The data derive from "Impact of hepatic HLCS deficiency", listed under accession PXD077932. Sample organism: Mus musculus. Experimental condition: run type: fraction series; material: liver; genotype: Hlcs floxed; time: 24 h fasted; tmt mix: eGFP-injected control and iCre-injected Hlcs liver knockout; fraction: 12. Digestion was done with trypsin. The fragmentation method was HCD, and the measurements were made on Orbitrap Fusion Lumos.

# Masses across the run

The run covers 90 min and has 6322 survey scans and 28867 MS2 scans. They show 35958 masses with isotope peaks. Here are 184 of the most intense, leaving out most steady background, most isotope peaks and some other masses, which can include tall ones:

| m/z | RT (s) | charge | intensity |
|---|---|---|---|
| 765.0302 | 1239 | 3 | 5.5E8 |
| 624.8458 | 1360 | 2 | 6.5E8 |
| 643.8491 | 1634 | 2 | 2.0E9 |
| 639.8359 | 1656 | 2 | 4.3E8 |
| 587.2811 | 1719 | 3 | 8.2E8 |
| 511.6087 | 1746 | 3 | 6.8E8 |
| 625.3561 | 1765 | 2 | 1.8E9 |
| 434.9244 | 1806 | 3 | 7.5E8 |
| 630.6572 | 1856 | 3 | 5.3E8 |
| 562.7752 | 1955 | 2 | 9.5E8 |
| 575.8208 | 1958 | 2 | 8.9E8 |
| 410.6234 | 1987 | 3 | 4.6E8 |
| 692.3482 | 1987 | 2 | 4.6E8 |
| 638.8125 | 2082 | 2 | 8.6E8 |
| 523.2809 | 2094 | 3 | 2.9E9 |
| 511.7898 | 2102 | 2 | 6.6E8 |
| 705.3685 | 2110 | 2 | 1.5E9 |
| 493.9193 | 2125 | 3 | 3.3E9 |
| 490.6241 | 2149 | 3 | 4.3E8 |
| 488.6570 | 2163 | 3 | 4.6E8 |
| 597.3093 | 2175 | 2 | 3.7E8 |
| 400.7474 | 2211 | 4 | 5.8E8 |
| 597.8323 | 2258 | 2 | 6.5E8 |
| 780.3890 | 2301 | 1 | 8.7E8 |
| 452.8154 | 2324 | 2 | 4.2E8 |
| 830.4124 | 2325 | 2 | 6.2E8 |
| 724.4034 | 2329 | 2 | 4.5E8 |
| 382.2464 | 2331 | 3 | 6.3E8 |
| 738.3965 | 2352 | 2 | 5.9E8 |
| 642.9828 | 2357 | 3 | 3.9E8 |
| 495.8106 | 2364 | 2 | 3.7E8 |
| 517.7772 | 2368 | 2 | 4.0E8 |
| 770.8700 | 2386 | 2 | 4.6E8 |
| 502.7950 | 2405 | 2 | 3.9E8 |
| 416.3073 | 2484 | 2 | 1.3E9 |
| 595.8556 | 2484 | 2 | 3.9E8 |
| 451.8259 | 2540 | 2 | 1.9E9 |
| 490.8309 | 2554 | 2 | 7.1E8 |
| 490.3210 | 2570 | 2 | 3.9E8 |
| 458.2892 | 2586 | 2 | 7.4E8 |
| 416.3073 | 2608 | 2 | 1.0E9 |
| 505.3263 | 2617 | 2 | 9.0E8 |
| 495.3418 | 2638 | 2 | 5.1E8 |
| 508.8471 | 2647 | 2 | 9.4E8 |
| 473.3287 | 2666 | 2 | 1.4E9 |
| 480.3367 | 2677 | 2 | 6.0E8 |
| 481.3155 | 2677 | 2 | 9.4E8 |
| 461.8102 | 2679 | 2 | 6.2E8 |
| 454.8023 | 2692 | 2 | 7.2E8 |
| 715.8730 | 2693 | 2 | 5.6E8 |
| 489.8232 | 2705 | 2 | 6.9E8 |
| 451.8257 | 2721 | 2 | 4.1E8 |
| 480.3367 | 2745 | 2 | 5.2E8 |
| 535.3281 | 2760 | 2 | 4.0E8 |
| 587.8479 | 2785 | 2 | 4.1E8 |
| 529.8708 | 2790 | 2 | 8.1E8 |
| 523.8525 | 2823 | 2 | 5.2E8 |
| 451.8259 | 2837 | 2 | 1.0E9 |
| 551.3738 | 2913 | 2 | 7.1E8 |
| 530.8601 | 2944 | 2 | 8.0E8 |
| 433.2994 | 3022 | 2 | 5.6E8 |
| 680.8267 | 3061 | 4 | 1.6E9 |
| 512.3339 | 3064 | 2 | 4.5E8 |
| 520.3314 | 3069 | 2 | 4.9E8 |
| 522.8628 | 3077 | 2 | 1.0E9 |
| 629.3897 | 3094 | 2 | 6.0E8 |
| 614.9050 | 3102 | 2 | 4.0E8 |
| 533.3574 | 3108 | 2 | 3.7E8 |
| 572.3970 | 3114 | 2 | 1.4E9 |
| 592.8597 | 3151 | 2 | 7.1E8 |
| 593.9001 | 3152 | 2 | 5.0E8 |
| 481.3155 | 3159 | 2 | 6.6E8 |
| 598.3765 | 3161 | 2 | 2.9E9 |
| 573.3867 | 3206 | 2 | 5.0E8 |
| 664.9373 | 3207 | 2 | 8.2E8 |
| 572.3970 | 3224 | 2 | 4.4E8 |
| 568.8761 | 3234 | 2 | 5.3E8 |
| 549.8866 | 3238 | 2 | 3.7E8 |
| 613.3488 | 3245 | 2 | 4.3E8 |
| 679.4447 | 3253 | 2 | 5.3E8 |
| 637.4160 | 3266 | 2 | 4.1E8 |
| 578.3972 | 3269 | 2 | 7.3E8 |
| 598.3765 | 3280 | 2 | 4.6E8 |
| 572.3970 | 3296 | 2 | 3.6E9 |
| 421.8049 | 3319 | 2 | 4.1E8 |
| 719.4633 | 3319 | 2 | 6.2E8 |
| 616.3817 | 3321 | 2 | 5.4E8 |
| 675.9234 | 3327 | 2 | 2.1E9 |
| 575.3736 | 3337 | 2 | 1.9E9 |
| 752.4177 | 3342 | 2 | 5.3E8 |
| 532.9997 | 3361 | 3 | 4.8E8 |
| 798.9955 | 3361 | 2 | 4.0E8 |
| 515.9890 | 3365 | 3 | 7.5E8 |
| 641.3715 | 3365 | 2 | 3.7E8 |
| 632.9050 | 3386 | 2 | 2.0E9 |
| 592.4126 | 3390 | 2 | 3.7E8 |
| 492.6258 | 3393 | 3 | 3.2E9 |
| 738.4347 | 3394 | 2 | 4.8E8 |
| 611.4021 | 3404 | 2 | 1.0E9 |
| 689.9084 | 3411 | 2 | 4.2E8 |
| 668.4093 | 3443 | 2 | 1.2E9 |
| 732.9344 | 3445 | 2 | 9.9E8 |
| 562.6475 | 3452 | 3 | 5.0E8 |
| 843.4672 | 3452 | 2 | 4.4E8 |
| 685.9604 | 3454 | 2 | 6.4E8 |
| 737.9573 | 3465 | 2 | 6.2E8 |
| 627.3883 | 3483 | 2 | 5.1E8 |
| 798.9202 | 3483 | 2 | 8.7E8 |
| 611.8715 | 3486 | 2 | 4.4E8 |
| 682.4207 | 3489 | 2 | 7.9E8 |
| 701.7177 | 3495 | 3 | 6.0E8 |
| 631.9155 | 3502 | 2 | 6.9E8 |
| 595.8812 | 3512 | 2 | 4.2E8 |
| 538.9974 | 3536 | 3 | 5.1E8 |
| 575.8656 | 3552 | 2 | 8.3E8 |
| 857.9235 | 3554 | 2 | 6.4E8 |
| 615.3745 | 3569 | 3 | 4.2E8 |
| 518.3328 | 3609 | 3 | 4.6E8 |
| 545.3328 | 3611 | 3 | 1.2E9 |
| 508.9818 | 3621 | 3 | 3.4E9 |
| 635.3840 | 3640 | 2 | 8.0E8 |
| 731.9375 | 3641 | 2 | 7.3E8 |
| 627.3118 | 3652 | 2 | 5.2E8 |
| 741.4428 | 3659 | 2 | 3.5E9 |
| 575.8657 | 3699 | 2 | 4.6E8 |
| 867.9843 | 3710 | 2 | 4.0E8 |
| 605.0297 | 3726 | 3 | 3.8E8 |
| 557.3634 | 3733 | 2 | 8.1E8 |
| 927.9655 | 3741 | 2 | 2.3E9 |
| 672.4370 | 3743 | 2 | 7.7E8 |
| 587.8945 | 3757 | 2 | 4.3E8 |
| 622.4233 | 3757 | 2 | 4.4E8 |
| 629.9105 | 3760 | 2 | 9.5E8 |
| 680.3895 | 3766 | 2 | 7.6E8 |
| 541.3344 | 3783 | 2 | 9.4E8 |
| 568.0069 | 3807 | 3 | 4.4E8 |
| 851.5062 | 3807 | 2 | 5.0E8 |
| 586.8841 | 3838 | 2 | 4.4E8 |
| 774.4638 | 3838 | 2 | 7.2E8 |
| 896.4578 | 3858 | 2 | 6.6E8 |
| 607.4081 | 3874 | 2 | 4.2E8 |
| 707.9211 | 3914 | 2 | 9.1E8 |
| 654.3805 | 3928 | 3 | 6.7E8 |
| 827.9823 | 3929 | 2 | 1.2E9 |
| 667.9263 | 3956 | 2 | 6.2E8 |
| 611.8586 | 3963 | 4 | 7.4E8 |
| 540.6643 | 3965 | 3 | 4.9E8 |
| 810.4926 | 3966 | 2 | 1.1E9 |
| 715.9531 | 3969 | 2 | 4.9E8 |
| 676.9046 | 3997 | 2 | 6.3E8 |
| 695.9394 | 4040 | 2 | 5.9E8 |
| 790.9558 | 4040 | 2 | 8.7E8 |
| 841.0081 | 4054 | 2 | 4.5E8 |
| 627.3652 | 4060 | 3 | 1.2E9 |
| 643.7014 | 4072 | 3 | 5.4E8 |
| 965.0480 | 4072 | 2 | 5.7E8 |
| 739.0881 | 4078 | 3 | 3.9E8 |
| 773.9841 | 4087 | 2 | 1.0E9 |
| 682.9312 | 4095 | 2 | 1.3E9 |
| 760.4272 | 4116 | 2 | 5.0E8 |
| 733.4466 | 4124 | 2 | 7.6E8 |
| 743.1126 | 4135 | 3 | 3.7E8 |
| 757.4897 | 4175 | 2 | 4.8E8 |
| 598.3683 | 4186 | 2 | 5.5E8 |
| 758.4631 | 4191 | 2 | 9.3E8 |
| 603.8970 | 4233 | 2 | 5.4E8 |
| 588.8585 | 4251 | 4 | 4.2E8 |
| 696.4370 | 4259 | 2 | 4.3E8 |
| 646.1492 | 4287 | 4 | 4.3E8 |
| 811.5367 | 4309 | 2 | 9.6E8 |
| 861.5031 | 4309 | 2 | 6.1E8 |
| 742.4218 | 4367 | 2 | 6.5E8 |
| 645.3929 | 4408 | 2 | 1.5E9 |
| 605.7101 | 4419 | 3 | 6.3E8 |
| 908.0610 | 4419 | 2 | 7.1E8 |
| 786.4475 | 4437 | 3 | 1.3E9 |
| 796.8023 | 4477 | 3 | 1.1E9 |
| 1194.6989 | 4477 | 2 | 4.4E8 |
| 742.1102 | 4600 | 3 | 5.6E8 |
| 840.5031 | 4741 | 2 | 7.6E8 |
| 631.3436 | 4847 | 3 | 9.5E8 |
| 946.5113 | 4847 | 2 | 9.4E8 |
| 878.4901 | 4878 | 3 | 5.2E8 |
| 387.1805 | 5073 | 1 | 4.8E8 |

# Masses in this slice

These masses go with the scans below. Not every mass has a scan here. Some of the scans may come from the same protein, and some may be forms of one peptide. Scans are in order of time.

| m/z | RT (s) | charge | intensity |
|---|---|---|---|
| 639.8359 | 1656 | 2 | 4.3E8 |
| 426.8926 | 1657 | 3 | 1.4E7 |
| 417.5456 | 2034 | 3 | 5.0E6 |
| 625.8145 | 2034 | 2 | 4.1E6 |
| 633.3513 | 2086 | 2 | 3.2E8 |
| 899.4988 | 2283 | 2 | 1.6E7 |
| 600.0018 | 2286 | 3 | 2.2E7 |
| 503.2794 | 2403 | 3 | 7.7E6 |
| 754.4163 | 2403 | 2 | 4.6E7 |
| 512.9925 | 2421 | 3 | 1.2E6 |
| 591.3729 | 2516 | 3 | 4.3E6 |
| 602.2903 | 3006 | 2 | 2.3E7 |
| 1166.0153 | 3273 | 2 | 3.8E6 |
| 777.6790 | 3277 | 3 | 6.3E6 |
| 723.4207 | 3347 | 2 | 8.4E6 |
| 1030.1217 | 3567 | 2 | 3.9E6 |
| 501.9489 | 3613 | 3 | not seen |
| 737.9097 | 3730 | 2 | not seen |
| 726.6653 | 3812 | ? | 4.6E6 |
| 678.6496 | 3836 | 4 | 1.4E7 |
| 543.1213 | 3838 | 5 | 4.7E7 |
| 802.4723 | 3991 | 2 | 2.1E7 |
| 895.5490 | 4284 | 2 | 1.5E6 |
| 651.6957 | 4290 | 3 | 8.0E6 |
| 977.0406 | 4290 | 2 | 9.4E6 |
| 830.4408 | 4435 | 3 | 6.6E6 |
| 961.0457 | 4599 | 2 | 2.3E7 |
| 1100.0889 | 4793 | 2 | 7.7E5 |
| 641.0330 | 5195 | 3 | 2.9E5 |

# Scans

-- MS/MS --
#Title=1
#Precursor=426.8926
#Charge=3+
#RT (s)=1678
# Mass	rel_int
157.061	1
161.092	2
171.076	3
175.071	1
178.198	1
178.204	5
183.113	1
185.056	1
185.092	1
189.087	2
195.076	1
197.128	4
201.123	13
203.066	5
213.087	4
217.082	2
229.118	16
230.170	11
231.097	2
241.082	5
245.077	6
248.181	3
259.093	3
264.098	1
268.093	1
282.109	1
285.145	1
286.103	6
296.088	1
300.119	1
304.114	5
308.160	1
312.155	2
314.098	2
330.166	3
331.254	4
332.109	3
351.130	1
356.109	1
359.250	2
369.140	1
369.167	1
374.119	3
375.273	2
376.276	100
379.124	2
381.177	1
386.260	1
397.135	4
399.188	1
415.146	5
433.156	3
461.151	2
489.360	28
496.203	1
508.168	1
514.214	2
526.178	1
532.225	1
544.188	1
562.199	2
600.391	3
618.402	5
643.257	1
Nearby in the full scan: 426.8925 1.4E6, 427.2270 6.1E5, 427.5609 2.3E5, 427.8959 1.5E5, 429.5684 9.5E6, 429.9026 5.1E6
Peptide: VETSDEEIK[TMT6plex]
Estimated probability: 0.99
Fragment ions: int(TS-CO) at 161.09, int(TS-H2O) at 171.08, int(SD-CO) at 175.07, int(SD-H2O) at 185.06, int(TS) at 189.09, a2 at 201.12, int(SD) at 203.07, int(ET-H2O) at 213.09, int(DE-CO) at 217.08, b2 at 229.12, intact tag at 230.17, int(ET) at 231.10, int(EE-H2O) at 241.08, int(DE) at 245.08, int(EE) at 259.09, int(TSD-H2O) at 286.10, int(TSD) at 304.11, b3-H2O at 312.16, int(SDE-H2O) at 314.10, b3 at 330.17, int(SDE) at 332.11, int(DEE-H2O) at 356.11, y1-NH3 at 359.25, int(DEE) at 374.12, y1 at 376.28, b4-H2O at 399.19, int(ETSD) at 433.16, int(SDEE) at 461.15, y2 at 489.36, b5-H2O at 514.21, b5 at 532.23, y3-H2O at 600.39, y3 at 618.40, b6-H2O at 643.26

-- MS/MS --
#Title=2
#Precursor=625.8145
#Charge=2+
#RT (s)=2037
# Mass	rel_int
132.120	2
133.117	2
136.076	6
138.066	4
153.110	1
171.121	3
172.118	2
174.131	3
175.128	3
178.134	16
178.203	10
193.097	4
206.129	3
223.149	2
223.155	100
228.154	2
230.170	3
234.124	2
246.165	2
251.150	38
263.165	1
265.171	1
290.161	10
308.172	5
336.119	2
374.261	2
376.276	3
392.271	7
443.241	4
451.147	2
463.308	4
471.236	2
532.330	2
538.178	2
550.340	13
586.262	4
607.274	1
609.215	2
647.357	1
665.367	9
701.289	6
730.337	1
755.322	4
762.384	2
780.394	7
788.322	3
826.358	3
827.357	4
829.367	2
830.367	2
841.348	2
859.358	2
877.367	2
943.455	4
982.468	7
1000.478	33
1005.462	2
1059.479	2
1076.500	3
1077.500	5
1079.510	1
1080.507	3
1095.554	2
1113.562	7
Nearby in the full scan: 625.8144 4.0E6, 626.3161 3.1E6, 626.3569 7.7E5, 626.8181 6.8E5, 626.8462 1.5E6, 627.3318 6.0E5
Peptide: HIGYDDSSK[TMT6plex]
Estimated probability: 0.99
Fragment ions: imm(Y) at 136.08, a2 at 223.16, intact tag at 230.17, b2 at 251.15, b3-H2O at 290.16, b3 at 308.17, int(GYD) at 336.12, y1 at 376.28, a4 at 443.24, int(GYDD) at 451.15, y2 at 463.31, b4 at 471.24, y3-H2O at 532.33, y3 at 550.34, b5 at 586.26, y4-H2O at 647.36, y4 at 665.37, b6 at 701.29, y5-H2O at 762.38, y5 at 780.39, b7 at 788.32, y6 at 943.46, y7-H2O at 982.47, y7 at 1000.48, y8-H2O at 1095.55, y8 at 1113.56

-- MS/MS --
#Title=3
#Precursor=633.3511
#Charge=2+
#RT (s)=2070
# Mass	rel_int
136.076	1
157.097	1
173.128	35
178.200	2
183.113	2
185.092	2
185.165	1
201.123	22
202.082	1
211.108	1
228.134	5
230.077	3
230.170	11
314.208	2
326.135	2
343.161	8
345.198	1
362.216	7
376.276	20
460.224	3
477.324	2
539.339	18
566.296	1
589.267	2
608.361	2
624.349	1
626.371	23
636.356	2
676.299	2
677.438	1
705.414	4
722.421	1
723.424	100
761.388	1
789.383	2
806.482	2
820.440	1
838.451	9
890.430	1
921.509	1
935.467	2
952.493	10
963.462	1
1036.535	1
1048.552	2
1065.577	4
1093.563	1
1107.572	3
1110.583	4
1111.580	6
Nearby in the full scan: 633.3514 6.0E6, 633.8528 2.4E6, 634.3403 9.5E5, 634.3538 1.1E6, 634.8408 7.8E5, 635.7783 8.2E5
Peptide: [TMT6plex]-DDESLTK[TMT6plex]
Estimated probability: 0.90
Fragment ions: intact tag at 230.17, b1 at 345.20, y1 at 376.28, b2 at 460.22, y2 at 477.32, b3 at 589.27, precursor-H2O^2 at 624.35, b4 at 676.30, y4 at 677.44, a5 at 761.39, b5 at 789.38, y5 at 806.48, b6 at 890.43, y6 at 921.51

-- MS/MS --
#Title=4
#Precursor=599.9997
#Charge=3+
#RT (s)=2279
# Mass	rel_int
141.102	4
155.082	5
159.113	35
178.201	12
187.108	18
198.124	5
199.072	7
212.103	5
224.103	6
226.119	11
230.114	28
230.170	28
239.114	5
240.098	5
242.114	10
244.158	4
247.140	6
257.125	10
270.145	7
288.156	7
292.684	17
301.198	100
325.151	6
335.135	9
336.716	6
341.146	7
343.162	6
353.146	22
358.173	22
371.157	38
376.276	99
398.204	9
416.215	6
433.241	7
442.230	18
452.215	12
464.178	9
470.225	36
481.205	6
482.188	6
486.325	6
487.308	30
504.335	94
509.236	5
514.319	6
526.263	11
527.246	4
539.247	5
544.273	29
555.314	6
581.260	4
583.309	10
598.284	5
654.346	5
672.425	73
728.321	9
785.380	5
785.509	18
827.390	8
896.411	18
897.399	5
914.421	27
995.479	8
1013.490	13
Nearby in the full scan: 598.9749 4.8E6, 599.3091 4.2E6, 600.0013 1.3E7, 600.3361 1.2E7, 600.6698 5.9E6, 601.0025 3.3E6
Peptide: SVTQQPGSEVIAPQK[TMT6plex]
Estimated probability: 0.99
Fragment ions: int(PG) at 155.08, a2 at 159.11, b2 at 187.11, int(QP-CO) at 198.12, int(TQ-H2O) at 212.10, int(PGS-H2O) at 224.10, int(QP) at 226.12, int(TQ) at 230.11, intact tag at 230.17, int(PGS) at 242.11, y2-NH3^2 at 244.16, int(QQ) at 257.13, b3-H2O at 270.15, b3 at 288.16, y3-NH3^2 at 292.68, y3^2 at 301.20, y4^2 at 336.72, int(TQQ) at 358.17, int(PGSE) at 371.16, y1 at 376.28, b4-H2O at 398.20, b4 at 416.22, int(PGSEV) at 470.23, y2-H2O at 486.33, y2-NH3 at 487.31, y2 at 504.34, b5-H2O at 526.26, b5-NH3 at 527.25, b5 at 544.27, int(PGSEVI) at 583.31, y4 at 672.43, b8 at 785.38, y5 at 785.51, b9-H2O at 896.41, b9-NH3 at 897.40, b9 at 914.42, b10-H2O at 995.48, b10 at 1013.49

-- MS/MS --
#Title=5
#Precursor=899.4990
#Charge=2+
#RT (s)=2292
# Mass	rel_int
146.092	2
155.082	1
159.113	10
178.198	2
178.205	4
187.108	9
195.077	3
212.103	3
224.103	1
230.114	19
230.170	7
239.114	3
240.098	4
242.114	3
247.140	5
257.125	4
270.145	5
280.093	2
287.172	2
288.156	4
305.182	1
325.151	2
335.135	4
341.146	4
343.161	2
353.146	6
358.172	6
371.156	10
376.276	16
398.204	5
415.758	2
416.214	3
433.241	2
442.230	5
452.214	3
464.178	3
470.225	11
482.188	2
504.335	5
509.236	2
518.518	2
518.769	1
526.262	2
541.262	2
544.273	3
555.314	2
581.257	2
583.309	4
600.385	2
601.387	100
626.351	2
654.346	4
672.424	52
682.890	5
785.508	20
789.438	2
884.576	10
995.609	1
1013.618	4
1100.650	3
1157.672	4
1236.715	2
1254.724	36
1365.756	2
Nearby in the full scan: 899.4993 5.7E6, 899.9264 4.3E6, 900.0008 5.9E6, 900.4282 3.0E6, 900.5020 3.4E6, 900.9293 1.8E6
Same neutral mass as scan 4, in a different charge state and at about the same time. Recurring here: scan 4's b2, b3, b4, b5, y1, y2, y4 and y5.
Peptide: SVTQQPGSEVIAPQK[TMT6plex]
Estimated probability: 0.99
Fragment ions: int(PG) at 155.08, a2 at 159.11, b2 at 187.11, int(TQ-H2O) at 212.10, int(PGS-H2O) at 224.10, int(TQ) at 230.11, intact tag at 230.17, int(PGS) at 242.11, int(QQ) at 257.13, b3-H2O at 270.15, b3 at 288.16, int(TQQ) at 358.17, int(PGSE) at 371.16, y1 at 376.28, b4-H2O at 398.20, b4 at 416.21, int(PGSEV) at 470.23, y2 at 504.34, b5-H2O at 526.26, b5 at 544.27, int(PGSEVI) at 583.31, y3 at 601.39, y4 at 672.42, y11-H2O^2 at 682.89, y5 at 785.51, y6 at 884.58, y7-H2O at 995.61, y7 at 1013.62, y8 at 1100.65, y9 at 1157.67, y10-H2O at 1236.72, y10 at 1254.72, y11-NH3 at 1365.76

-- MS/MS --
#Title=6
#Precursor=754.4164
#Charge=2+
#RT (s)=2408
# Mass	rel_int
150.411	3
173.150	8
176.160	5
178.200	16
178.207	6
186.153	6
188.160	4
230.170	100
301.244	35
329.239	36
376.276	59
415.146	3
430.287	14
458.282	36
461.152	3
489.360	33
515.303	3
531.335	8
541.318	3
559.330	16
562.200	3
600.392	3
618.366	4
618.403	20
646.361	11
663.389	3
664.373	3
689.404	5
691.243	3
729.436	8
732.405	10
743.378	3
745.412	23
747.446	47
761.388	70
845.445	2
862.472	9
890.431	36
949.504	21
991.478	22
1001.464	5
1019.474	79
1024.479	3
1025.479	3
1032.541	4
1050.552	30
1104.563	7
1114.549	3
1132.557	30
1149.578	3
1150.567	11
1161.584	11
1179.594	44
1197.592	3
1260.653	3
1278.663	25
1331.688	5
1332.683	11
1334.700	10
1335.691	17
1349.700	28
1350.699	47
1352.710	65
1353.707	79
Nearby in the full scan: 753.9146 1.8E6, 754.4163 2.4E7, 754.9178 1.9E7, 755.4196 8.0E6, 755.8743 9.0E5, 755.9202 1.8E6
Against scan 1, the neutral mass is about 229.16 Da heavier. Shared peaks include scan 1's y1, y2 and y3. Shifted by that mass: that scan's b2 to 458.28, b3 to 559.33, b5 to 761.39.
Peptide: [TMT6plex]-VETSDEEIK[TMT6plex]
Estimated probability: 0.99
Fragment ions: intact tag at 230.17, a1 at 301.24, b1 at 329.24, y1 at 376.28, a2 at 430.29, b2 at 458.28, int(SDEE) at 461.15, y2 at 489.36, a3 at 531.34, b3-H2O at 541.32, b3 at 559.33, y3-H2O at 600.39, a4 at 618.37, y3 at 618.40, b4 at 646.36, y4-H2O at 729.44, b5-H2O at 743.38, precursor-H2O^2 at 745.41, y4 at 747.45, b5 at 761.39, y5-NH3 at 845.45, y5 at 862.47, b6 at 890.43, y6 at 949.50, a7 at 991.48, b7-H2O at 1001.46, b7 at 1019.47, y7-H2O at 1032.54, y7 at 1050.55, a8 at 1104.56, b8-H2O at 1114.55, b8 at 1132.56, y8-H2O at 1161.58, y8 at 1179.59

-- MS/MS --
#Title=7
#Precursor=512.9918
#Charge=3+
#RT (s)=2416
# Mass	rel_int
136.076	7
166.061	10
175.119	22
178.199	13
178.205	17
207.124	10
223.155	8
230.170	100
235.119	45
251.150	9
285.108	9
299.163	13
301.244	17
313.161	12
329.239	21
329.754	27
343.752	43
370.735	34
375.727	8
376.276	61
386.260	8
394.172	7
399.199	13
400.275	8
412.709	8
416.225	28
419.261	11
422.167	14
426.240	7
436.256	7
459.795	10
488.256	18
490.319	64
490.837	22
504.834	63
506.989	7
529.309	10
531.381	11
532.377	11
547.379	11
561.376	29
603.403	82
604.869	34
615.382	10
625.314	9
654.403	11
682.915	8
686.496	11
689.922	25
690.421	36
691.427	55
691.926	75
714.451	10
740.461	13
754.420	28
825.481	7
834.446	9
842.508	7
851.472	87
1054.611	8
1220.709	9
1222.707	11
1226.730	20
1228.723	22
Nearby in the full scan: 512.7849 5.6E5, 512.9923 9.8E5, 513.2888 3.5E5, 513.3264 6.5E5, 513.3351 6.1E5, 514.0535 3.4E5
Peptide: [TMT6plex]-VK[TMT6plex]PPQLPSGR
Estimated probability: 0.99
Fragment ions: y1 at 175.12, intact tag at 230.17, a1 at 301.24, b1 at 329.24, b2^2 at 343.75, y4-NH3 at 399.20, y4 at 416.23, y8^2 at 426.24, int(PPQL) at 436.26, b5^2 at 504.83, precursor-H2O^3 at 506.99, y5 at 529.31, b6^2 at 561.38, y9^2 at 604.87, b2 at 686.50, y7 at 754.42, y8-NH3 at 834.45, y8 at 851.47

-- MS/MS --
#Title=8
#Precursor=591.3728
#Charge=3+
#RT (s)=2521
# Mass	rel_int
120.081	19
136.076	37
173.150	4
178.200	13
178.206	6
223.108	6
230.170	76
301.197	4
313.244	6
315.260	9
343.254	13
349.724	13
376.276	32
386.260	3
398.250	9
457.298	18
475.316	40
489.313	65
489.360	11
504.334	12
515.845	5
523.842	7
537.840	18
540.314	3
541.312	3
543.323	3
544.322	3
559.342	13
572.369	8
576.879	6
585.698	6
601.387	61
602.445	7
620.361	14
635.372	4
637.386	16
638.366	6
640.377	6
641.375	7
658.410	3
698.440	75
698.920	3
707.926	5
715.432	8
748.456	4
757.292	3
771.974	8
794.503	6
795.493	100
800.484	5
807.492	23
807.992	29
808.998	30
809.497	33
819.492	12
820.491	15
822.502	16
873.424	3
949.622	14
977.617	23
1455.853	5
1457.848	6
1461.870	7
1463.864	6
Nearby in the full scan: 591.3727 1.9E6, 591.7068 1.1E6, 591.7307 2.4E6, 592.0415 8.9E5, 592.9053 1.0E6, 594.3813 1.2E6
Peptide: [TMT6plex]-LNYK[TMT6plex]PPPQK[TMT6plex]
Estimated probability: 0.99
Fragment ions: imm(Y) at 136.08, intact tag at 230.17, y3^2 at 301.20, a1 at 315.26, b1 at 343.25, y4^2 at 349.72, y1 at 376.28, y5^2 at 398.25, b2 at 457.30, b4^2 at 489.31, y2 at 504.33, b5^2 at 537.84, y6^2 at 576.88, precursor-NH3^3 at 585.70, y3 at 601.39, b3 at 620.36, int(NYK[TMT6plex]) at 635.37, y7^2 at 658.41, y4 at 698.44, b8^2 at 698.92, y8^2 at 715.43, y5 at 795.49, a4 at 949.62, b4 at 977.62

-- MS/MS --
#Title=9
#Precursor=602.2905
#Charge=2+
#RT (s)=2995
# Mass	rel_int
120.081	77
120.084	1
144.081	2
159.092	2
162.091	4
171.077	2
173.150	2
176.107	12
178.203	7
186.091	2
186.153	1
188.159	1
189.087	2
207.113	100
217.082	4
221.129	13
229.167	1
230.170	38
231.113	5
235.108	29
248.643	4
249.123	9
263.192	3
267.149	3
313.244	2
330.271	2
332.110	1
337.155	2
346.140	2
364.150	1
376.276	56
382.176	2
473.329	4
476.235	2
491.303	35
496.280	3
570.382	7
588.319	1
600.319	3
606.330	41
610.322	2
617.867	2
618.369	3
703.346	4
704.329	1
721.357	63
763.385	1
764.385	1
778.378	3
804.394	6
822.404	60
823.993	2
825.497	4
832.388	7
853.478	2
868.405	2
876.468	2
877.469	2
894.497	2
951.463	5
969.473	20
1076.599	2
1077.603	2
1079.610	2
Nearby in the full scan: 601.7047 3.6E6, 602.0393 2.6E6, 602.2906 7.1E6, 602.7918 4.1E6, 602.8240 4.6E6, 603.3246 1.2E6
Peptide: SFFTDDDK[TMT6plex]
Estimated probability: 0.99
Fragment ions: imm(F) at 120.08, int(TD-CO) at 189.09, a2 at 207.11, int(TD) at 217.08, int(FT-CO) at 221.13, intact tag at 230.17, int(FT-H2O) at 231.11, b2 at 235.11, int(FT) at 249.12, int(TDD) at 332.11, int(FTD-H2O) at 346.14, int(FTD) at 364.15, y1 at 376.28, b3 at 382.18, y6-H2O^2 at 476.24, y2 at 491.30, y3-H2O at 588.32, y3 at 606.33, y4-H2O at 703.35, y4-NH3 at 704.33, y4 at 721.36, y5-H2O at 804.39, y5 at 822.40, y6-H2O at 951.46, y6 at 969.47

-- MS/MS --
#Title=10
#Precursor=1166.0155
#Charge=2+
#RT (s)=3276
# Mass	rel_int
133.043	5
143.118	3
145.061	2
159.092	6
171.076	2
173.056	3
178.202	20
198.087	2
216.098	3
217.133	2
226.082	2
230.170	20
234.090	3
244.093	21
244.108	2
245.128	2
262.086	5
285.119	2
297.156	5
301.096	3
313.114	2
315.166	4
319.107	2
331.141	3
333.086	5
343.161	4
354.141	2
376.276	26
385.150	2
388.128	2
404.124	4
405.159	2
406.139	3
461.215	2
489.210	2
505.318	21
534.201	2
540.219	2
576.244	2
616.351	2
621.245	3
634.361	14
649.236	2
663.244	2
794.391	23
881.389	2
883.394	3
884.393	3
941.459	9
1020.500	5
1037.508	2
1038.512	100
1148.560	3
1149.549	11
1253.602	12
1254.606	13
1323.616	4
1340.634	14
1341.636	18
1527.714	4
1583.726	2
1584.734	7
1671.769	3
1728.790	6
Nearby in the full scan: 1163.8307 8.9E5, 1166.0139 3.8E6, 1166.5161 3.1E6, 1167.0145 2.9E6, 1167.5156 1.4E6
Peptide: GDAVC[Carbamidomethyl]TGSGWSSQPFC[Carbamidomethyl]EEK[TMT6plex]
Estimated probability: 0.99
Fragment ions: imm(C(cam)) at 133.04, a2 at 145.06, imm(W) at 159.09, b2 at 173.06, a3 at 216.10, int(PF-CO) at 217.13, b3-H2O at 226.08, intact tag at 230.17, int(C[Carbamidomethyl]T-CO) at 234.09, b3 at 244.09, int(GW) at 244.11, int(PF) at 245.13, int(C[Carbamidomethyl]T) at 262.09, int(C[Carbamidomethyl]TG-H2O) at 301.10, a4 at 315.17, int(C[Carbamidomethyl]TG) at 319.11, int(AVC[Carbamidomethyl]) at 331.14, b4 at 343.16, y1 at 376.28, int(PFC[Carbamidomethyl]) at 405.16, int(C[Carbamidomethyl]TGS) at 406.14, int(WSSQ) at 489.21, y2 at 505.32, int(PFC[Carbamidomethyl]E) at 534.20, y3-H2O at 616.35, y3 at 634.36, int(PFC[Carbamidomethyl]EE) at 663.24, y4 at 794.39, y5 at 941.46, y6-H2O at 1020.50, y6 at 1038.51, y7-H2O at 1148.56, y7-NH3 at 1149.55, y8 at 1253.60, y8+i at 1254.61, y9-NH3 at 1323.62, y9 at 1340.63, y9+i at 1341.64, y11 at 1583.73

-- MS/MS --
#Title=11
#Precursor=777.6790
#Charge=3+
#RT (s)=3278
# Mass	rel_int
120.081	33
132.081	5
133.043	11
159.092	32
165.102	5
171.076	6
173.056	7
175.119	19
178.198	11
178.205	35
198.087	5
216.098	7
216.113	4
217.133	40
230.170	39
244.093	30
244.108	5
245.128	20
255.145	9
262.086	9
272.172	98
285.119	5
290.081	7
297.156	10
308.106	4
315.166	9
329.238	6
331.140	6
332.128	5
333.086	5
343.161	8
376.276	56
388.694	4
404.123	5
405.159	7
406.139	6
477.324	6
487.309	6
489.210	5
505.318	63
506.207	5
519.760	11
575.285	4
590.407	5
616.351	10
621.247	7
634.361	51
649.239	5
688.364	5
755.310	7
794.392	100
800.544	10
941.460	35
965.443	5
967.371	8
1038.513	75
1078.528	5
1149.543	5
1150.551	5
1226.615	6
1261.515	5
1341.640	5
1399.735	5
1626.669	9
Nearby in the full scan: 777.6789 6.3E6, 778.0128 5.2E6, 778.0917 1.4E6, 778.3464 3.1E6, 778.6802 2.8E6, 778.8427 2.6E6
Same neutral mass as scan 10, at another charge and at about the same time. Shared peaks include that scan's b3, b4, y1, y2, y3, y4, y5 and y6.
Peptide: GDAVC[Carbamidomethyl]TGSGWSSQPFC[Carbamidomethyl]EEK[TMT6plex]
Estimated probability: 0.99
Fragment ions: imm(F) at 120.08, imm(C(cam)) at 133.04, imm(W) at 159.09, b2 at 173.06, a3 at 216.10, int(GW-CO) at 216.11, int(PF-CO) at 217.13, intact tag at 230.17, b3 at 244.09, int(GW) at 244.11, int(PF) at 245.13, int(C[Carbamidomethyl]T) at 262.09, int(C[Carbamidomethyl]E) at 290.08, int(FC[Carbamidomethyl]) at 308.11, a4 at 315.17, int(SGW) at 331.14, b4 at 343.16, y1 at 376.28, y4-H2O^2 at 388.69, int(PFC[Carbamidomethyl]) at 405.16, int(C[Carbamidomethyl]TGS) at 406.14, y2-H2O at 487.31, int(WSSQ) at 489.21, y2 at 505.32, y6^2 at 519.76, y3-H2O at 616.35, y3 at 634.36, y4 at 794.39, y5 at 941.46, y6 at 1038.51, y7-NH3 at 1149.54, y7-NH3+i at 1150.55

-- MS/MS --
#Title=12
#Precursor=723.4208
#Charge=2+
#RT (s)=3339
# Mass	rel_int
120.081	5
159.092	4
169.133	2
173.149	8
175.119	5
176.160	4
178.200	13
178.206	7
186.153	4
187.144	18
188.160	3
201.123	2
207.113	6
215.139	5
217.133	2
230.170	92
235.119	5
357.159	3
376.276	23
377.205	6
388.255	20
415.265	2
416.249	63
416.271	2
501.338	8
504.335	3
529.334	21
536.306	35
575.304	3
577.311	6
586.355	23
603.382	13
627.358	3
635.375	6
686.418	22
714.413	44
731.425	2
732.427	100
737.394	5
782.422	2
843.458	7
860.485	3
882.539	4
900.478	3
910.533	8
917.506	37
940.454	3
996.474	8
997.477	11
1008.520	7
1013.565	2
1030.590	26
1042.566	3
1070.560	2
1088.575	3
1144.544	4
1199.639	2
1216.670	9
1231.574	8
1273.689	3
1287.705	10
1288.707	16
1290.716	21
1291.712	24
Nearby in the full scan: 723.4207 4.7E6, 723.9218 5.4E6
Peptide: [TMT6plex]-WIGQPVC[Carbamidomethyl]K[TMT6plex]
Estimated probability: 0.99
Fragment ions: imm(W) at 159.09, intact tag at 230.17, int(PVC[Carbamidomethyl]) at 357.16, y1 at 376.28, a1 at 388.26, b1 at 416.25, a2 at 501.34, b2 at 529.33, y2 at 536.31, b3 at 586.36, y3 at 635.38, a4 at 686.42, b4 at 714.41, y4 at 732.43, y5-NH3 at 843.46, y5 at 860.49, a6 at 882.54, y6-NH3 at 900.48, b6 at 910.53, y6 at 917.51, y7-NH3 at 1013.57, y7 at 1030.59, a7 at 1042.57, b7 at 1070.56

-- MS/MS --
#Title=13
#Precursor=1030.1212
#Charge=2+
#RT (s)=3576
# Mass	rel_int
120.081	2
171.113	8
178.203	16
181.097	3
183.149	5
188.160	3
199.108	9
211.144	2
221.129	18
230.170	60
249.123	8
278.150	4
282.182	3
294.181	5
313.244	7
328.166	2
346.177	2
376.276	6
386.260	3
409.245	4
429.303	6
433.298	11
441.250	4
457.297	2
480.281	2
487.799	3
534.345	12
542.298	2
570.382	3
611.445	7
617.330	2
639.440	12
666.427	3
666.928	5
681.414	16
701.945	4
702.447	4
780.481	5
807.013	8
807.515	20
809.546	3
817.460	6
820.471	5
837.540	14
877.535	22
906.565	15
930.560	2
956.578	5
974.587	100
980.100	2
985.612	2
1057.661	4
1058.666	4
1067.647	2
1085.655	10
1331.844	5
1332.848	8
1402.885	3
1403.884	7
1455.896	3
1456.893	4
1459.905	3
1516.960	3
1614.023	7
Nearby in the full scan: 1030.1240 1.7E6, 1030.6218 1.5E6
Peptide: TFPTPIAK[TMT6plex]PPVFTGK[TMT6plex]
Estimated probability: 0.99
Fragment ions: imm(F) at 120.08, int(PT-CO) at 171.11, int(PT-H2O) at 181.10, int(PI-CO) at 183.15, int(PT) at 199.11, int(PI) at 211.14, a2 at 221.13, intact tag at 230.17, b2 at 249.12, int(PIA) at 282.18, int(PPV) at 294.18, b3-H2O at 328.17, b3 at 346.18, y1 at 376.28, int(PTPI) at 409.25, int(AK[TMT6plex]) at 429.30, y2 at 433.30, int(PPVF) at 441.25, int(PTPIA) at 480.28, y7^2 at 487.80, y3 at 534.35, int(PPVFT) at 542.30, int(PIAK[TMT6plex]) at 639.44, y8^2 at 666.43, y8^2+i at 666.93, y4 at 681.41, y9^2 at 701.95, y9^2+i at 702.45, y5 at 780.48, y11^2 at 807.01, int(PTPIAK[TMT6plex]) at 837.54, y6 at 877.54, y7-H2O at 956.58, y7 at 974.59, a8 at 1057.66, a8+i at 1058.67, b8-H2O at 1067.65, b8 at 1085.66, y8 at 1331.84, y8+i at 1332.85, y9 at 1402.89

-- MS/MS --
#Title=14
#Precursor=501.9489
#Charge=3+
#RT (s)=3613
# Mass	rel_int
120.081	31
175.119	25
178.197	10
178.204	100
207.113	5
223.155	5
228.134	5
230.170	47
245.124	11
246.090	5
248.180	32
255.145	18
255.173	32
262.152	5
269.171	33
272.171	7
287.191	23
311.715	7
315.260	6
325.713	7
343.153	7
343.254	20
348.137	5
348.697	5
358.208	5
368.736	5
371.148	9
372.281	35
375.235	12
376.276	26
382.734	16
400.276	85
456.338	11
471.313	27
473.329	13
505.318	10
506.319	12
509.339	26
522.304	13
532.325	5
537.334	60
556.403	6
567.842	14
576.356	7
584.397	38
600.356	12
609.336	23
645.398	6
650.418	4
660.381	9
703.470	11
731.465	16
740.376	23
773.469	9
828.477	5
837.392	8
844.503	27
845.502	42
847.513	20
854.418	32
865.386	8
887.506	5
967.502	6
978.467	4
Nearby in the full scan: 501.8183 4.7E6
Peptide: [TMT6plex]-GLHLNMSFISR
Estimated probability: 0.99
Fragment ions: imm(F) at 120.08, y1 at 175.12, int(LN) at 228.13, intact tag at 230.17, y2-NH3 at 245.12, int(NM) at 246.09, y2 at 262.15, b3^2 at 269.17, b1 at 287.19, b4^2 at 325.71, y3-NH3 at 358.21, a2 at 372.28, y3 at 375.24, b5^2 at 382.73, b2 at 400.28, a3 at 509.34, y4 at 522.30, b3 at 537.33, y5 at 609.34, b4 at 650.42, y6 at 740.38, y7-NH3 at 837.39, y7 at 854.42, y8 at 967.50

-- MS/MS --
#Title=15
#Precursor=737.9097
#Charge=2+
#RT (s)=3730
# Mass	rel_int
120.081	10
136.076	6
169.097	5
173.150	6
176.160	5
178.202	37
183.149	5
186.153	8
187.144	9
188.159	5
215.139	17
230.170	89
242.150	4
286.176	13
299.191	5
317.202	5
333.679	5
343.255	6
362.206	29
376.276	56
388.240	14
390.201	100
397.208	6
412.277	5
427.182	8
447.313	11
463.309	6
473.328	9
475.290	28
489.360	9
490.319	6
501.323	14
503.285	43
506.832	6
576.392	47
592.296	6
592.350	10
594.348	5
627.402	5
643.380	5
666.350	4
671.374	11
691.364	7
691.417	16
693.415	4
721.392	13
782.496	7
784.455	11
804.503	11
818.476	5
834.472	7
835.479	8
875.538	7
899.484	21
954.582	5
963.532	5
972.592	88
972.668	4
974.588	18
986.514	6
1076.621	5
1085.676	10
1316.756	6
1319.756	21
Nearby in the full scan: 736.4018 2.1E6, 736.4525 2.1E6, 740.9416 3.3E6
Peptide: none found

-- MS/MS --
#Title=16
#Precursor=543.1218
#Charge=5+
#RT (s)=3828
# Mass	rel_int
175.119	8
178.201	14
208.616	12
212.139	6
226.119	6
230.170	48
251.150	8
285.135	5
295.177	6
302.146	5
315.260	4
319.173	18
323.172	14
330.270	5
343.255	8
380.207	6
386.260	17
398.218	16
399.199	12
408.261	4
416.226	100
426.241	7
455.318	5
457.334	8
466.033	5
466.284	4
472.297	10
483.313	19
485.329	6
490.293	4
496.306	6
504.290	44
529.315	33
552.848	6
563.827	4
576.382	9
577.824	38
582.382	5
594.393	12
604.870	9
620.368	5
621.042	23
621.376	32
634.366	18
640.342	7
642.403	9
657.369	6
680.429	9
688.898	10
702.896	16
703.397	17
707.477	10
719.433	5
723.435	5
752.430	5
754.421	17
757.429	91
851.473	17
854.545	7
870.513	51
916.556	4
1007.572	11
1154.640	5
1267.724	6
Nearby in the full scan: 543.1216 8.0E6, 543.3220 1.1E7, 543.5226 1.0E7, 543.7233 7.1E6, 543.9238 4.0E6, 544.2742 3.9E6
Against scan 7, the neutral mass is about 1174.62 Da heavier. Shared peaks include scan 7's y1, y4, y7, y8, y8^2 and y9^2.
Peptide: [TMT6plex]-IEGLDIHFIHVK[TMT6plex]PPQLPSGR
Estimated probability: 0.99
Fragment ions: y1 at 175.12, y4^2 at 208.62, int(PQ) at 226.12, intact tag at 230.17, int(IH) at 251.15, int(HF) at 285.14, y3-NH3 at 302.15, a1 at 315.26, y3 at 319.17, int(PPQ) at 323.17, b1 at 343.26, y4-H2O at 398.22, y4-NH3 at 399.20, y4 at 416.23, y8^2 at 426.24, int(K[TMT6plex]P) at 455.32, int(VK[TMT6plex]) at 457.33, b2 at 472.30, b7^2 at 504.29, b3 at 529.32, b8^2 at 577.82, int(HVK[TMT6plex]) at 594.39, y9^2 at 604.87, b12^3 at 621.04, b12^3+i at 621.38, b9^2 at 634.37, y6-NH3 at 640.34, b4 at 642.40, y6 at 657.37, int(K[TMT6plex]PPQ) at 680.43, b10^2 at 702.90, b10^2+i at 703.40, int(IHVK[TMT6plex]) at 707.48, b11^2 at 752.43, y7 at 754.42, b5 at 757.43, y8 at 851.47, b6 at 870.51, b7 at 1007.57, b8 at 1154.64, b9 at 1267.72

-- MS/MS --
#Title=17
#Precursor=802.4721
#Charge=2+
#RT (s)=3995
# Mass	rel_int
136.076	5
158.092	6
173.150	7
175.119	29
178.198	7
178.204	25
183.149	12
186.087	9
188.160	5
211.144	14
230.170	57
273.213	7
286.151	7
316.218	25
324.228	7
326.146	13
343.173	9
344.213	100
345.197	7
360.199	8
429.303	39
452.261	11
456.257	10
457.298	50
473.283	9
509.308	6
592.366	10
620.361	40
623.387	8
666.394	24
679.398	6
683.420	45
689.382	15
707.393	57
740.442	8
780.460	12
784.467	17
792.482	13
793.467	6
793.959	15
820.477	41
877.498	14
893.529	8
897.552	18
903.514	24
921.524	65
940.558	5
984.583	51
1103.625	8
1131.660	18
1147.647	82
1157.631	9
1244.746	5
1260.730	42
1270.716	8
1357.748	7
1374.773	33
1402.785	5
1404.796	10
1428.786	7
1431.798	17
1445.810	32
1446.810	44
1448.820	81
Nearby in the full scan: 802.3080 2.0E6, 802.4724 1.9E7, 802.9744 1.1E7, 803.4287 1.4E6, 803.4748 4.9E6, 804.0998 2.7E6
Peptide: [TMT6plex]-NIYSLTPLLGQR
Estimated probability: 0.99
Fragment ions: imm(Y) at 136.08, y1-NH3 at 158.09, y1 at 175.12, int(PL-CO) at 183.15, int(GQ) at 186.09, int(PL) at 211.14, intact tag at 230.17, y2-NH3 at 286.15, a1 at 316.22, int(PLL) at 324.23, y3-NH3 at 343.17, b1 at 344.21, y3 at 360.20, a2 at 429.30, y4-NH3 at 456.26, b2 at 457.30, y4 at 473.28, int(PLLGQ) at 509.31, a3 at 592.37, b3 at 620.36, y6-NH3 at 666.39, a4 at 679.40, y6 at 683.42, b4-H2O at 689.38, b4 at 707.39, y7 at 784.47, a5 at 792.48, precursor-H2O^2 at 793.47, precursor-NH3^2 at 793.96, b5 at 820.48, a6 at 893.53, y8 at 897.55, b6-H2O at 903.51, b6 at 921.52, y9 at 984.58, b8 at 1131.66, y10 at 1147.65, b9 at 1244.75, y11 at 1260.73

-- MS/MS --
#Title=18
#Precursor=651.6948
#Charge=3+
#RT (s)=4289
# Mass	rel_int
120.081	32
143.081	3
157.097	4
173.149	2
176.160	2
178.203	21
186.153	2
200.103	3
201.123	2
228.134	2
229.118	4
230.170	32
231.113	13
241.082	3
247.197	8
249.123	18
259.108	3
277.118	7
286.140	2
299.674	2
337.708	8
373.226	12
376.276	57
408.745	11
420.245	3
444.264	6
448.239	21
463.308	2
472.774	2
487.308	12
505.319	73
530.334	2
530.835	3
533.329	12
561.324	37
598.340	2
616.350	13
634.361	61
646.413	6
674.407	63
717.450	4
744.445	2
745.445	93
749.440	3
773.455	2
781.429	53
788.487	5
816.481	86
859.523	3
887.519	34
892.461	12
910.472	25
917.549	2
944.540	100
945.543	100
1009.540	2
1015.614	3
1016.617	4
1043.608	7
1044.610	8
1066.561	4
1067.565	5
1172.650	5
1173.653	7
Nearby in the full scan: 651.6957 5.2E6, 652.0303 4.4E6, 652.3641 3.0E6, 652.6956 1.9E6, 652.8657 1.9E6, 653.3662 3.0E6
Peptide: [TMT6plex]-W[Dioxidation]LLAAAGVEFEEK[TMT6plex]
Estimated probability: 0.90
Fragment ions: imm(F) at 120.08, int(AA) at 143.08, int(GV) at 157.10, int(AAG) at 200.10, int(VE-CO) at 201.12, int(AGV) at 228.13, int(VE) at 229.12, intact tag at 230.17, int(EF-CO) at 249.12, int(EF-H2O) at 259.11, int(EF) at 277.12, int(GVE) at 286.14, y1 at 376.28, a1 at 420.25, b1 at 448.24, y2-H2O at 487.31, y2 at 505.32, a2 at 533.33, b2 at 561.32, y3-H2O at 616.35, y3 at 634.36, a3 at 646.41, b3 at 674.41, a4 at 717.45, b4 at 745.45, y4 at 781.43, a5 at 788.49, b5 at 816.48, a6 at 859.52, b6 at 887.52, y5-H2O at 892.46, y5 at 910.47, b7 at 944.54, b7+i at 945.54, y6 at 1009.54, a8 at 1015.61, a8+i at 1016.62, b8 at 1043.61, b8+i at 1044.61, y7 at 1066.56, y7+i at 1067.57, b9 at 1172.65

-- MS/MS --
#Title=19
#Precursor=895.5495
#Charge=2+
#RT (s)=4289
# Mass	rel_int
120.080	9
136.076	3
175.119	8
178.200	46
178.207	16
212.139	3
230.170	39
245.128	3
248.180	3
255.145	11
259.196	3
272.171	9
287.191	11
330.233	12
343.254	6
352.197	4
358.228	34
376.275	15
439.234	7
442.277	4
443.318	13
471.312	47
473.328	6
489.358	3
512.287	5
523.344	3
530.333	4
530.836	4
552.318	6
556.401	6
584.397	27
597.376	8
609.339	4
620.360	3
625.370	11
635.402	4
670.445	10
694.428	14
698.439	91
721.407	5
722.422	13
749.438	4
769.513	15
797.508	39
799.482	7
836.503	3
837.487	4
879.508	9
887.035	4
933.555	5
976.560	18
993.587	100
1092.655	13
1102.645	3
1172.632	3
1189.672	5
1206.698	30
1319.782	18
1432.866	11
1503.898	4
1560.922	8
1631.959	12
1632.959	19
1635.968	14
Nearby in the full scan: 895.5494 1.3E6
Peptide: [TMT6plex]-GALINVPPPFLGLPR
Estimated probability: 0.99
Fragment ions: imm(F) at 120.08, y1 at 175.12, intact tag at 230.17, int(PF) at 245.13, y2-NH3 at 255.15, a1 at 259.20, y2 at 272.17, b1 at 287.19, a2 at 330.23, b2 at 358.23, int(PPPF) at 439.23, y4 at 442.28, a3 at 443.32, b3 at 471.31, int(PPFLG) at 512.29, int(PPPFL) at 552.32, a4 at 556.40, b4 at 584.40, int(PPPFLG) at 609.34, int(PPFLGL) at 625.37, a5 at 670.45, b5 at 698.44, a6 at 769.51, b6 at 797.51, y7 at 799.48, y8-NH3 at 879.51, precursor-NH3^2 at 887.04, y9-NH3 at 976.56, y9 at 993.59, y10 at 1092.66, y11-NH3 at 1189.67, y11 at 1206.70, y12 at 1319.78, y13 at 1432.87, y14 at 1503.90

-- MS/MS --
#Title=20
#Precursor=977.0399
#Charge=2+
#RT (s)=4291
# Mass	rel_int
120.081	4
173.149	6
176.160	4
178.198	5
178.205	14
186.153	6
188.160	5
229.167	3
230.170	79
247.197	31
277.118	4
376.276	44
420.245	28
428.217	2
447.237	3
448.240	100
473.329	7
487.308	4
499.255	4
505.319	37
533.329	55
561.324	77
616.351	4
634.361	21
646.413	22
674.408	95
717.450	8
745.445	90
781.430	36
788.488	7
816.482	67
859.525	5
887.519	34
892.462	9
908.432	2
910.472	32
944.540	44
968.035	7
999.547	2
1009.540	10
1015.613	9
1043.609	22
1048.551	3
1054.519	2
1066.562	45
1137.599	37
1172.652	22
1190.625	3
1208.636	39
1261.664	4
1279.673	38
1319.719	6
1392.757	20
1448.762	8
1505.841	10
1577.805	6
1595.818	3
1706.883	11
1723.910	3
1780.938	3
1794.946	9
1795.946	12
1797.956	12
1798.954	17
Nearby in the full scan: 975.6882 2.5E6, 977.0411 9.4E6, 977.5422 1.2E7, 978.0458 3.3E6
Same neutral mass as scan 18, at another charge and at about the same time. The peaks in common include scan 18's b9, y1, y2, y3, y4, y5, y6 and y7.
Peptide: [TMT6plex]-W[Dioxidation]LLAAAGVEFEEK[TMT6plex]
Estimated probability: 0.90
Fragment ions: imm(F) at 120.08, intact tag at 230.17, int(EF) at 277.12, y1 at 376.28, a1 at 420.25, b1 at 448.24, y2-H2O at 487.31, y2 at 505.32, a2 at 533.33, b2 at 561.32, y3-H2O at 616.35, y3 at 634.36, a3 at 646.41, b3 at 674.41, a4 at 717.45, b4 at 745.45, y4 at 781.43, a5 at 788.49, b5 at 816.48, a6 at 859.53, b6 at 887.52, y5-H2O at 892.46, y5 at 910.47, b7 at 944.54, precursor-H2O^2 at 968.04, y6 at 1009.54, a8 at 1015.61, b8 at 1043.61, y7-H2O at 1048.55, y7 at 1066.56, y8 at 1137.60, b9 at 1172.65, y9-H2O at 1190.63, y9 at 1208.64, y10-H2O at 1261.66, y10 at 1279.67, b10 at 1319.72, y11 at 1392.76, b11 at 1448.76, y12 at 1505.84, b12 at 1577.81

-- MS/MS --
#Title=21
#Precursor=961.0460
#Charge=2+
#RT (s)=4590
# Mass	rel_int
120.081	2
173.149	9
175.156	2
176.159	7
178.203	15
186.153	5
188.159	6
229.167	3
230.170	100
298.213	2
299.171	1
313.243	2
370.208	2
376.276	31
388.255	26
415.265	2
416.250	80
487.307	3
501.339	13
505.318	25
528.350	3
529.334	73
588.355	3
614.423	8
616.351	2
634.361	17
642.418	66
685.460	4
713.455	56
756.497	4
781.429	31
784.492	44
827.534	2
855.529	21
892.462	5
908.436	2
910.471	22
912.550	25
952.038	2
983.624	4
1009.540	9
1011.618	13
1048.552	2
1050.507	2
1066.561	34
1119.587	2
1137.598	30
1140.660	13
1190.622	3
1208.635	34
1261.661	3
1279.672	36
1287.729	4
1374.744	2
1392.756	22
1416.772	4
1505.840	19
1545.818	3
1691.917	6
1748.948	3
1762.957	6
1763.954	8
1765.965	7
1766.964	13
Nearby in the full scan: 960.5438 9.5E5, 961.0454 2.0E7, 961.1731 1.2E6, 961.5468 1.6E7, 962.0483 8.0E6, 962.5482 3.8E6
Against scan 18, this peptide measures about 31.99 Da lighter. The peaks in common include that scan's y1, y2, y3, y4, y5, y6 and y7. Moved by the same mass: scan 18's b1 to 416.25, b2 to 529.33, b3 to 642.42, b4 to 713.46, b5 to 784.49.
Peptide: [TMT6plex]-WLLAAAGVEFEEK[TMT6plex]
Estimated probability: 0.99
Fragment ions: imm(F) at 120.08, intact tag at 230.17, int(LLA) at 298.21, int(AAGV) at 299.17, y1 at 376.28, a1 at 388.26, b1 at 416.25, y2-H2O at 487.31, a2 at 501.34, y2 at 505.32, b2 at 529.33, a3 at 614.42, y3-H2O at 616.35, y3 at 634.36, b3 at 642.42, a4 at 685.46, b4 at 713.46, a5 at 756.50, y4 at 781.43, b5 at 784.49, a6 at 827.53, b6 at 855.53, y5-H2O at 892.46, y5 at 910.47, b7 at 912.55, precursor-H2O^2 at 952.04, a8 at 983.62, y6 at 1009.54, b8 at 1011.62, y7-H2O at 1048.55, y7 at 1066.56, y8-H2O at 1119.59, y8 at 1137.60, b9 at 1140.66, y9-H2O at 1190.62, y9 at 1208.64, y10-H2O at 1261.66, y10 at 1279.67, b10 at 1287.73, y11-H2O at 1374.74, y11 at 1392.76, b11 at 1416.77, y12 at 1505.84, b12 at 1545.82

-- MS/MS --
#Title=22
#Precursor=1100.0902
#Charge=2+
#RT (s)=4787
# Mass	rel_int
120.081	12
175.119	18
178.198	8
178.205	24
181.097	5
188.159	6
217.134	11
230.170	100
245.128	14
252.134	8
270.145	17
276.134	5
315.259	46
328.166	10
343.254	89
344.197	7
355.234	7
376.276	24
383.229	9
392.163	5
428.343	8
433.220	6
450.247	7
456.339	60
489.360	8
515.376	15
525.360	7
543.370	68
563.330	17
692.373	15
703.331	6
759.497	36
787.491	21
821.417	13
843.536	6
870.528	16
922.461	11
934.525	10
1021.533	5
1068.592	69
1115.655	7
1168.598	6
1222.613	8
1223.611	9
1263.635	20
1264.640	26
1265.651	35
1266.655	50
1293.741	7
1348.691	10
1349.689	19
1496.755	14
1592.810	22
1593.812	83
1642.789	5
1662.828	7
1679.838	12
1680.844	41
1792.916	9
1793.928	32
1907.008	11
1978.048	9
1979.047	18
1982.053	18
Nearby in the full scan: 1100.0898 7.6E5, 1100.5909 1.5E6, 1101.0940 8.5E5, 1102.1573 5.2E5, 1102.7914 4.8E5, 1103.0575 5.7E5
Peptide: [TMT6plex]-LLSPFM[Oxidation]PFVTEELFQR
Estimated probability: 0.99
Fragment ions: imm(F) at 120.08, y1 at 175.12, intact tag at 230.17, a1 at 315.26, b1 at 343.25, int(PFV) at 344.20, int(PFM[Oxidation]) at 392.16, a2 at 428.34, y3-NH3 at 433.22, y3 at 450.25, b2 at 456.34, a3 at 515.38, b3-H2O at 525.36, b3 at 543.37, y4 at 563.33, y5 at 692.37, int(PFVTEE) at 703.33, a5 at 759.50, b5 at 787.49, y6 at 821.42, b6-CH4SO at 870.53, y7 at 922.46, b6 at 934.53, y8 at 1021.53, y9 at 1168.60, y10 at 1265.65, y10+i at 1266.66, y11-CH4SO at 1348.69, y13-CH4SO at 1592.81, y14-CH4SO at 1679.84, y15-CH4SO at 1792.92

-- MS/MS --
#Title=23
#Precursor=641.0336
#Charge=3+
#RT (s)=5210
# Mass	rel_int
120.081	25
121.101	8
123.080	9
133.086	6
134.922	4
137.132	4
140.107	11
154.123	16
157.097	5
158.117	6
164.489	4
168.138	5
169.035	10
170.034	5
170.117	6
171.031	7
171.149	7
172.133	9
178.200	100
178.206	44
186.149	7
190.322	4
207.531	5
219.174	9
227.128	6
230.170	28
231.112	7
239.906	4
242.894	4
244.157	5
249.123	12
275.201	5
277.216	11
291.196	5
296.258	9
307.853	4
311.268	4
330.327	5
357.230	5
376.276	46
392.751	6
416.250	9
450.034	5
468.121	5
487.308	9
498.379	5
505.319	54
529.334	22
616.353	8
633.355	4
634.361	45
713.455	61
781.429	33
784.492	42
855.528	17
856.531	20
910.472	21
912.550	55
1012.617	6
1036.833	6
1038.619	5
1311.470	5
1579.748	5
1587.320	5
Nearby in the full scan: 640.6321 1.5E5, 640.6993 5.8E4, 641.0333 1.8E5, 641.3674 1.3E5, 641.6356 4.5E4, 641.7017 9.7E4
The same neutral mass as scan 21, at another charge, but 10 min later. Shared peaks include that scan's b5, b6, b7, y1, y2, y3, y4 and y5.
Peptide: [TMT6plex]-WLLAAAGVEFEEK[TMT6plex]
Estimated probability: 0.99
Fragment ions: imm(F) at 120.08, int(GV) at 157.10, intact tag at 230.17, y2-H2O^2 at 244.16, y1 at 376.28, b1 at 416.25, y2-H2O at 487.31, y2 at 505.32, b2 at 529.33, y3-H2O at 616.35, y3 at 634.36, b4 at 713.46, y4 at 781.43, b5 at 784.49, b6 at 855.53, y5 at 910.47, b7 at 912.55

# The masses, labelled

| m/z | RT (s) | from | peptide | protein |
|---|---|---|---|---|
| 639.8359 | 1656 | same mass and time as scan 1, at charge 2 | VETSDEEIK[TMT6plex] | Ephx1 |
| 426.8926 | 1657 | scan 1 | VETSDEEIK[TMT6plex] | Ephx1 |
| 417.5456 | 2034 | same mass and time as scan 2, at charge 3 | HIGYDDSSK[TMT6plex] | Mat2a |
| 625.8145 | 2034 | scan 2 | HIGYDDSSK[TMT6plex] | Mat2a |
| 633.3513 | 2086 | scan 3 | [TMT6plex]-DDESLTK[TMT6plex] | Arhgdib |
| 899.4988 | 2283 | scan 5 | SVTQQPGSEVIAPQK[TMT6plex] | Vars1 |
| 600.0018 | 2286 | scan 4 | SVTQQPGSEVIAPQK[TMT6plex] | Vars1 |
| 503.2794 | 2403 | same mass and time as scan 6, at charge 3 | [TMT6plex]-VETSDEEIK[TMT6plex] | Ephx1 |
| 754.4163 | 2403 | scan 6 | [TMT6plex]-VETSDEEIK[TMT6plex] | Ephx1 |
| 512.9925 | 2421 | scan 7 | [TMT6plex]-VK[TMT6plex]PPQLPSGR | Ephx1 |
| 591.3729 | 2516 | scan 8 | [TMT6plex]-LNYK[TMT6plex]PPPQK[TMT6plex] | Arhgdib |
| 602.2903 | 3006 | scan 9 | SFFTDDDK[TMT6plex] | Arhgdib |
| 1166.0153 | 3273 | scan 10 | GDAVC[Carbamidomethyl]TGSGWSSQPFC[Carbamidomethyl]EEK[TMT6plex] | Cfh |
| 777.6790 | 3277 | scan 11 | GDAVC[Carbamidomethyl]TGSGWSSQPFC[Carbamidomethyl]EEK[TMT6plex] | Cfh |
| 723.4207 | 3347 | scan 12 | [TMT6plex]-WIGQPVC[Carbamidomethyl]K[TMT6plex] | Cfh |
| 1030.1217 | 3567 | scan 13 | TFPTPIAK[TMT6plex]PPVFTGK[TMT6plex] | Dbt |
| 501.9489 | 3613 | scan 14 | [TMT6plex]-GLHLNMSFISR | Ephx1 |
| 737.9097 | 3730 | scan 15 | no label | - |
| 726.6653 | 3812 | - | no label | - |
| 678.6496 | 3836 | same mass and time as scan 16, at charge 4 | [TMT6plex]-IEGLDIHFIHVK[TMT6plex]PPQLPSGR | Ephx1 |
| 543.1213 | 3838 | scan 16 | [TMT6plex]-IEGLDIHFIHVK[TMT6plex]PPQLPSGR | Ephx1 |
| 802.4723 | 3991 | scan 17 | [TMT6plex]-NIYSLTPLLGQR | Ephx1 |
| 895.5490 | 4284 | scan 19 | [TMT6plex]-GALINVPPPFLGLPR | Vars1 |
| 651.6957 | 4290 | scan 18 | [TMT6plex]-W[Dioxidation]LLAAAGVEFEEK[TMT6plex] | Gsta3 (or a close relative) |
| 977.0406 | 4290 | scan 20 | [TMT6plex]-W[Dioxidation]LLAAAGVEFEEK[TMT6plex] | Gsta3 (or a close relative) |
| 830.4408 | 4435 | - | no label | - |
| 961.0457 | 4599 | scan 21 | [TMT6plex]-WLLAAAGVEFEEK[TMT6plex] | Gsta3 (or a close relative) |
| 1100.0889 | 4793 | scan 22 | [TMT6plex]-LLSPFM[Oxidation]PFVTEELFQR | Vars1 |
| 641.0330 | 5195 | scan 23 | [TMT6plex]-WLLAAAGVEFEEK[TMT6plex] | Gsta3 (or a close relative) |

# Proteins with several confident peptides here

- Scans 1, 6, 7, 14, 16 and 17: 5 peptides of Epoxide hydrolase 1 (Ephx1, Q9D379). These scans cover residues 53-61, 120-139 and 245-267 of its 455 residues.
- Scans 3, 8 and 9: 3 peptides of Rho GDP-dissociation inhibitor 2 (Arhgdib, Q61599). These scans cover residues 21-29, 40-46 and 175-182 of its 200 residues.
- Scans 4, 5, 19 and 22: 3 peptides of Valine--tRNA ligase (Vars1, Q9Z1Q9). These scans cover residues 215-229, 618-632 and 1058-1073 of its 1263 residues.
- Scans 10, 11 and 12: 2 peptides of Complement factor H (Cfh, P06909). These scans cover residues 247-265 and 1042-1049 of its 1234 residues.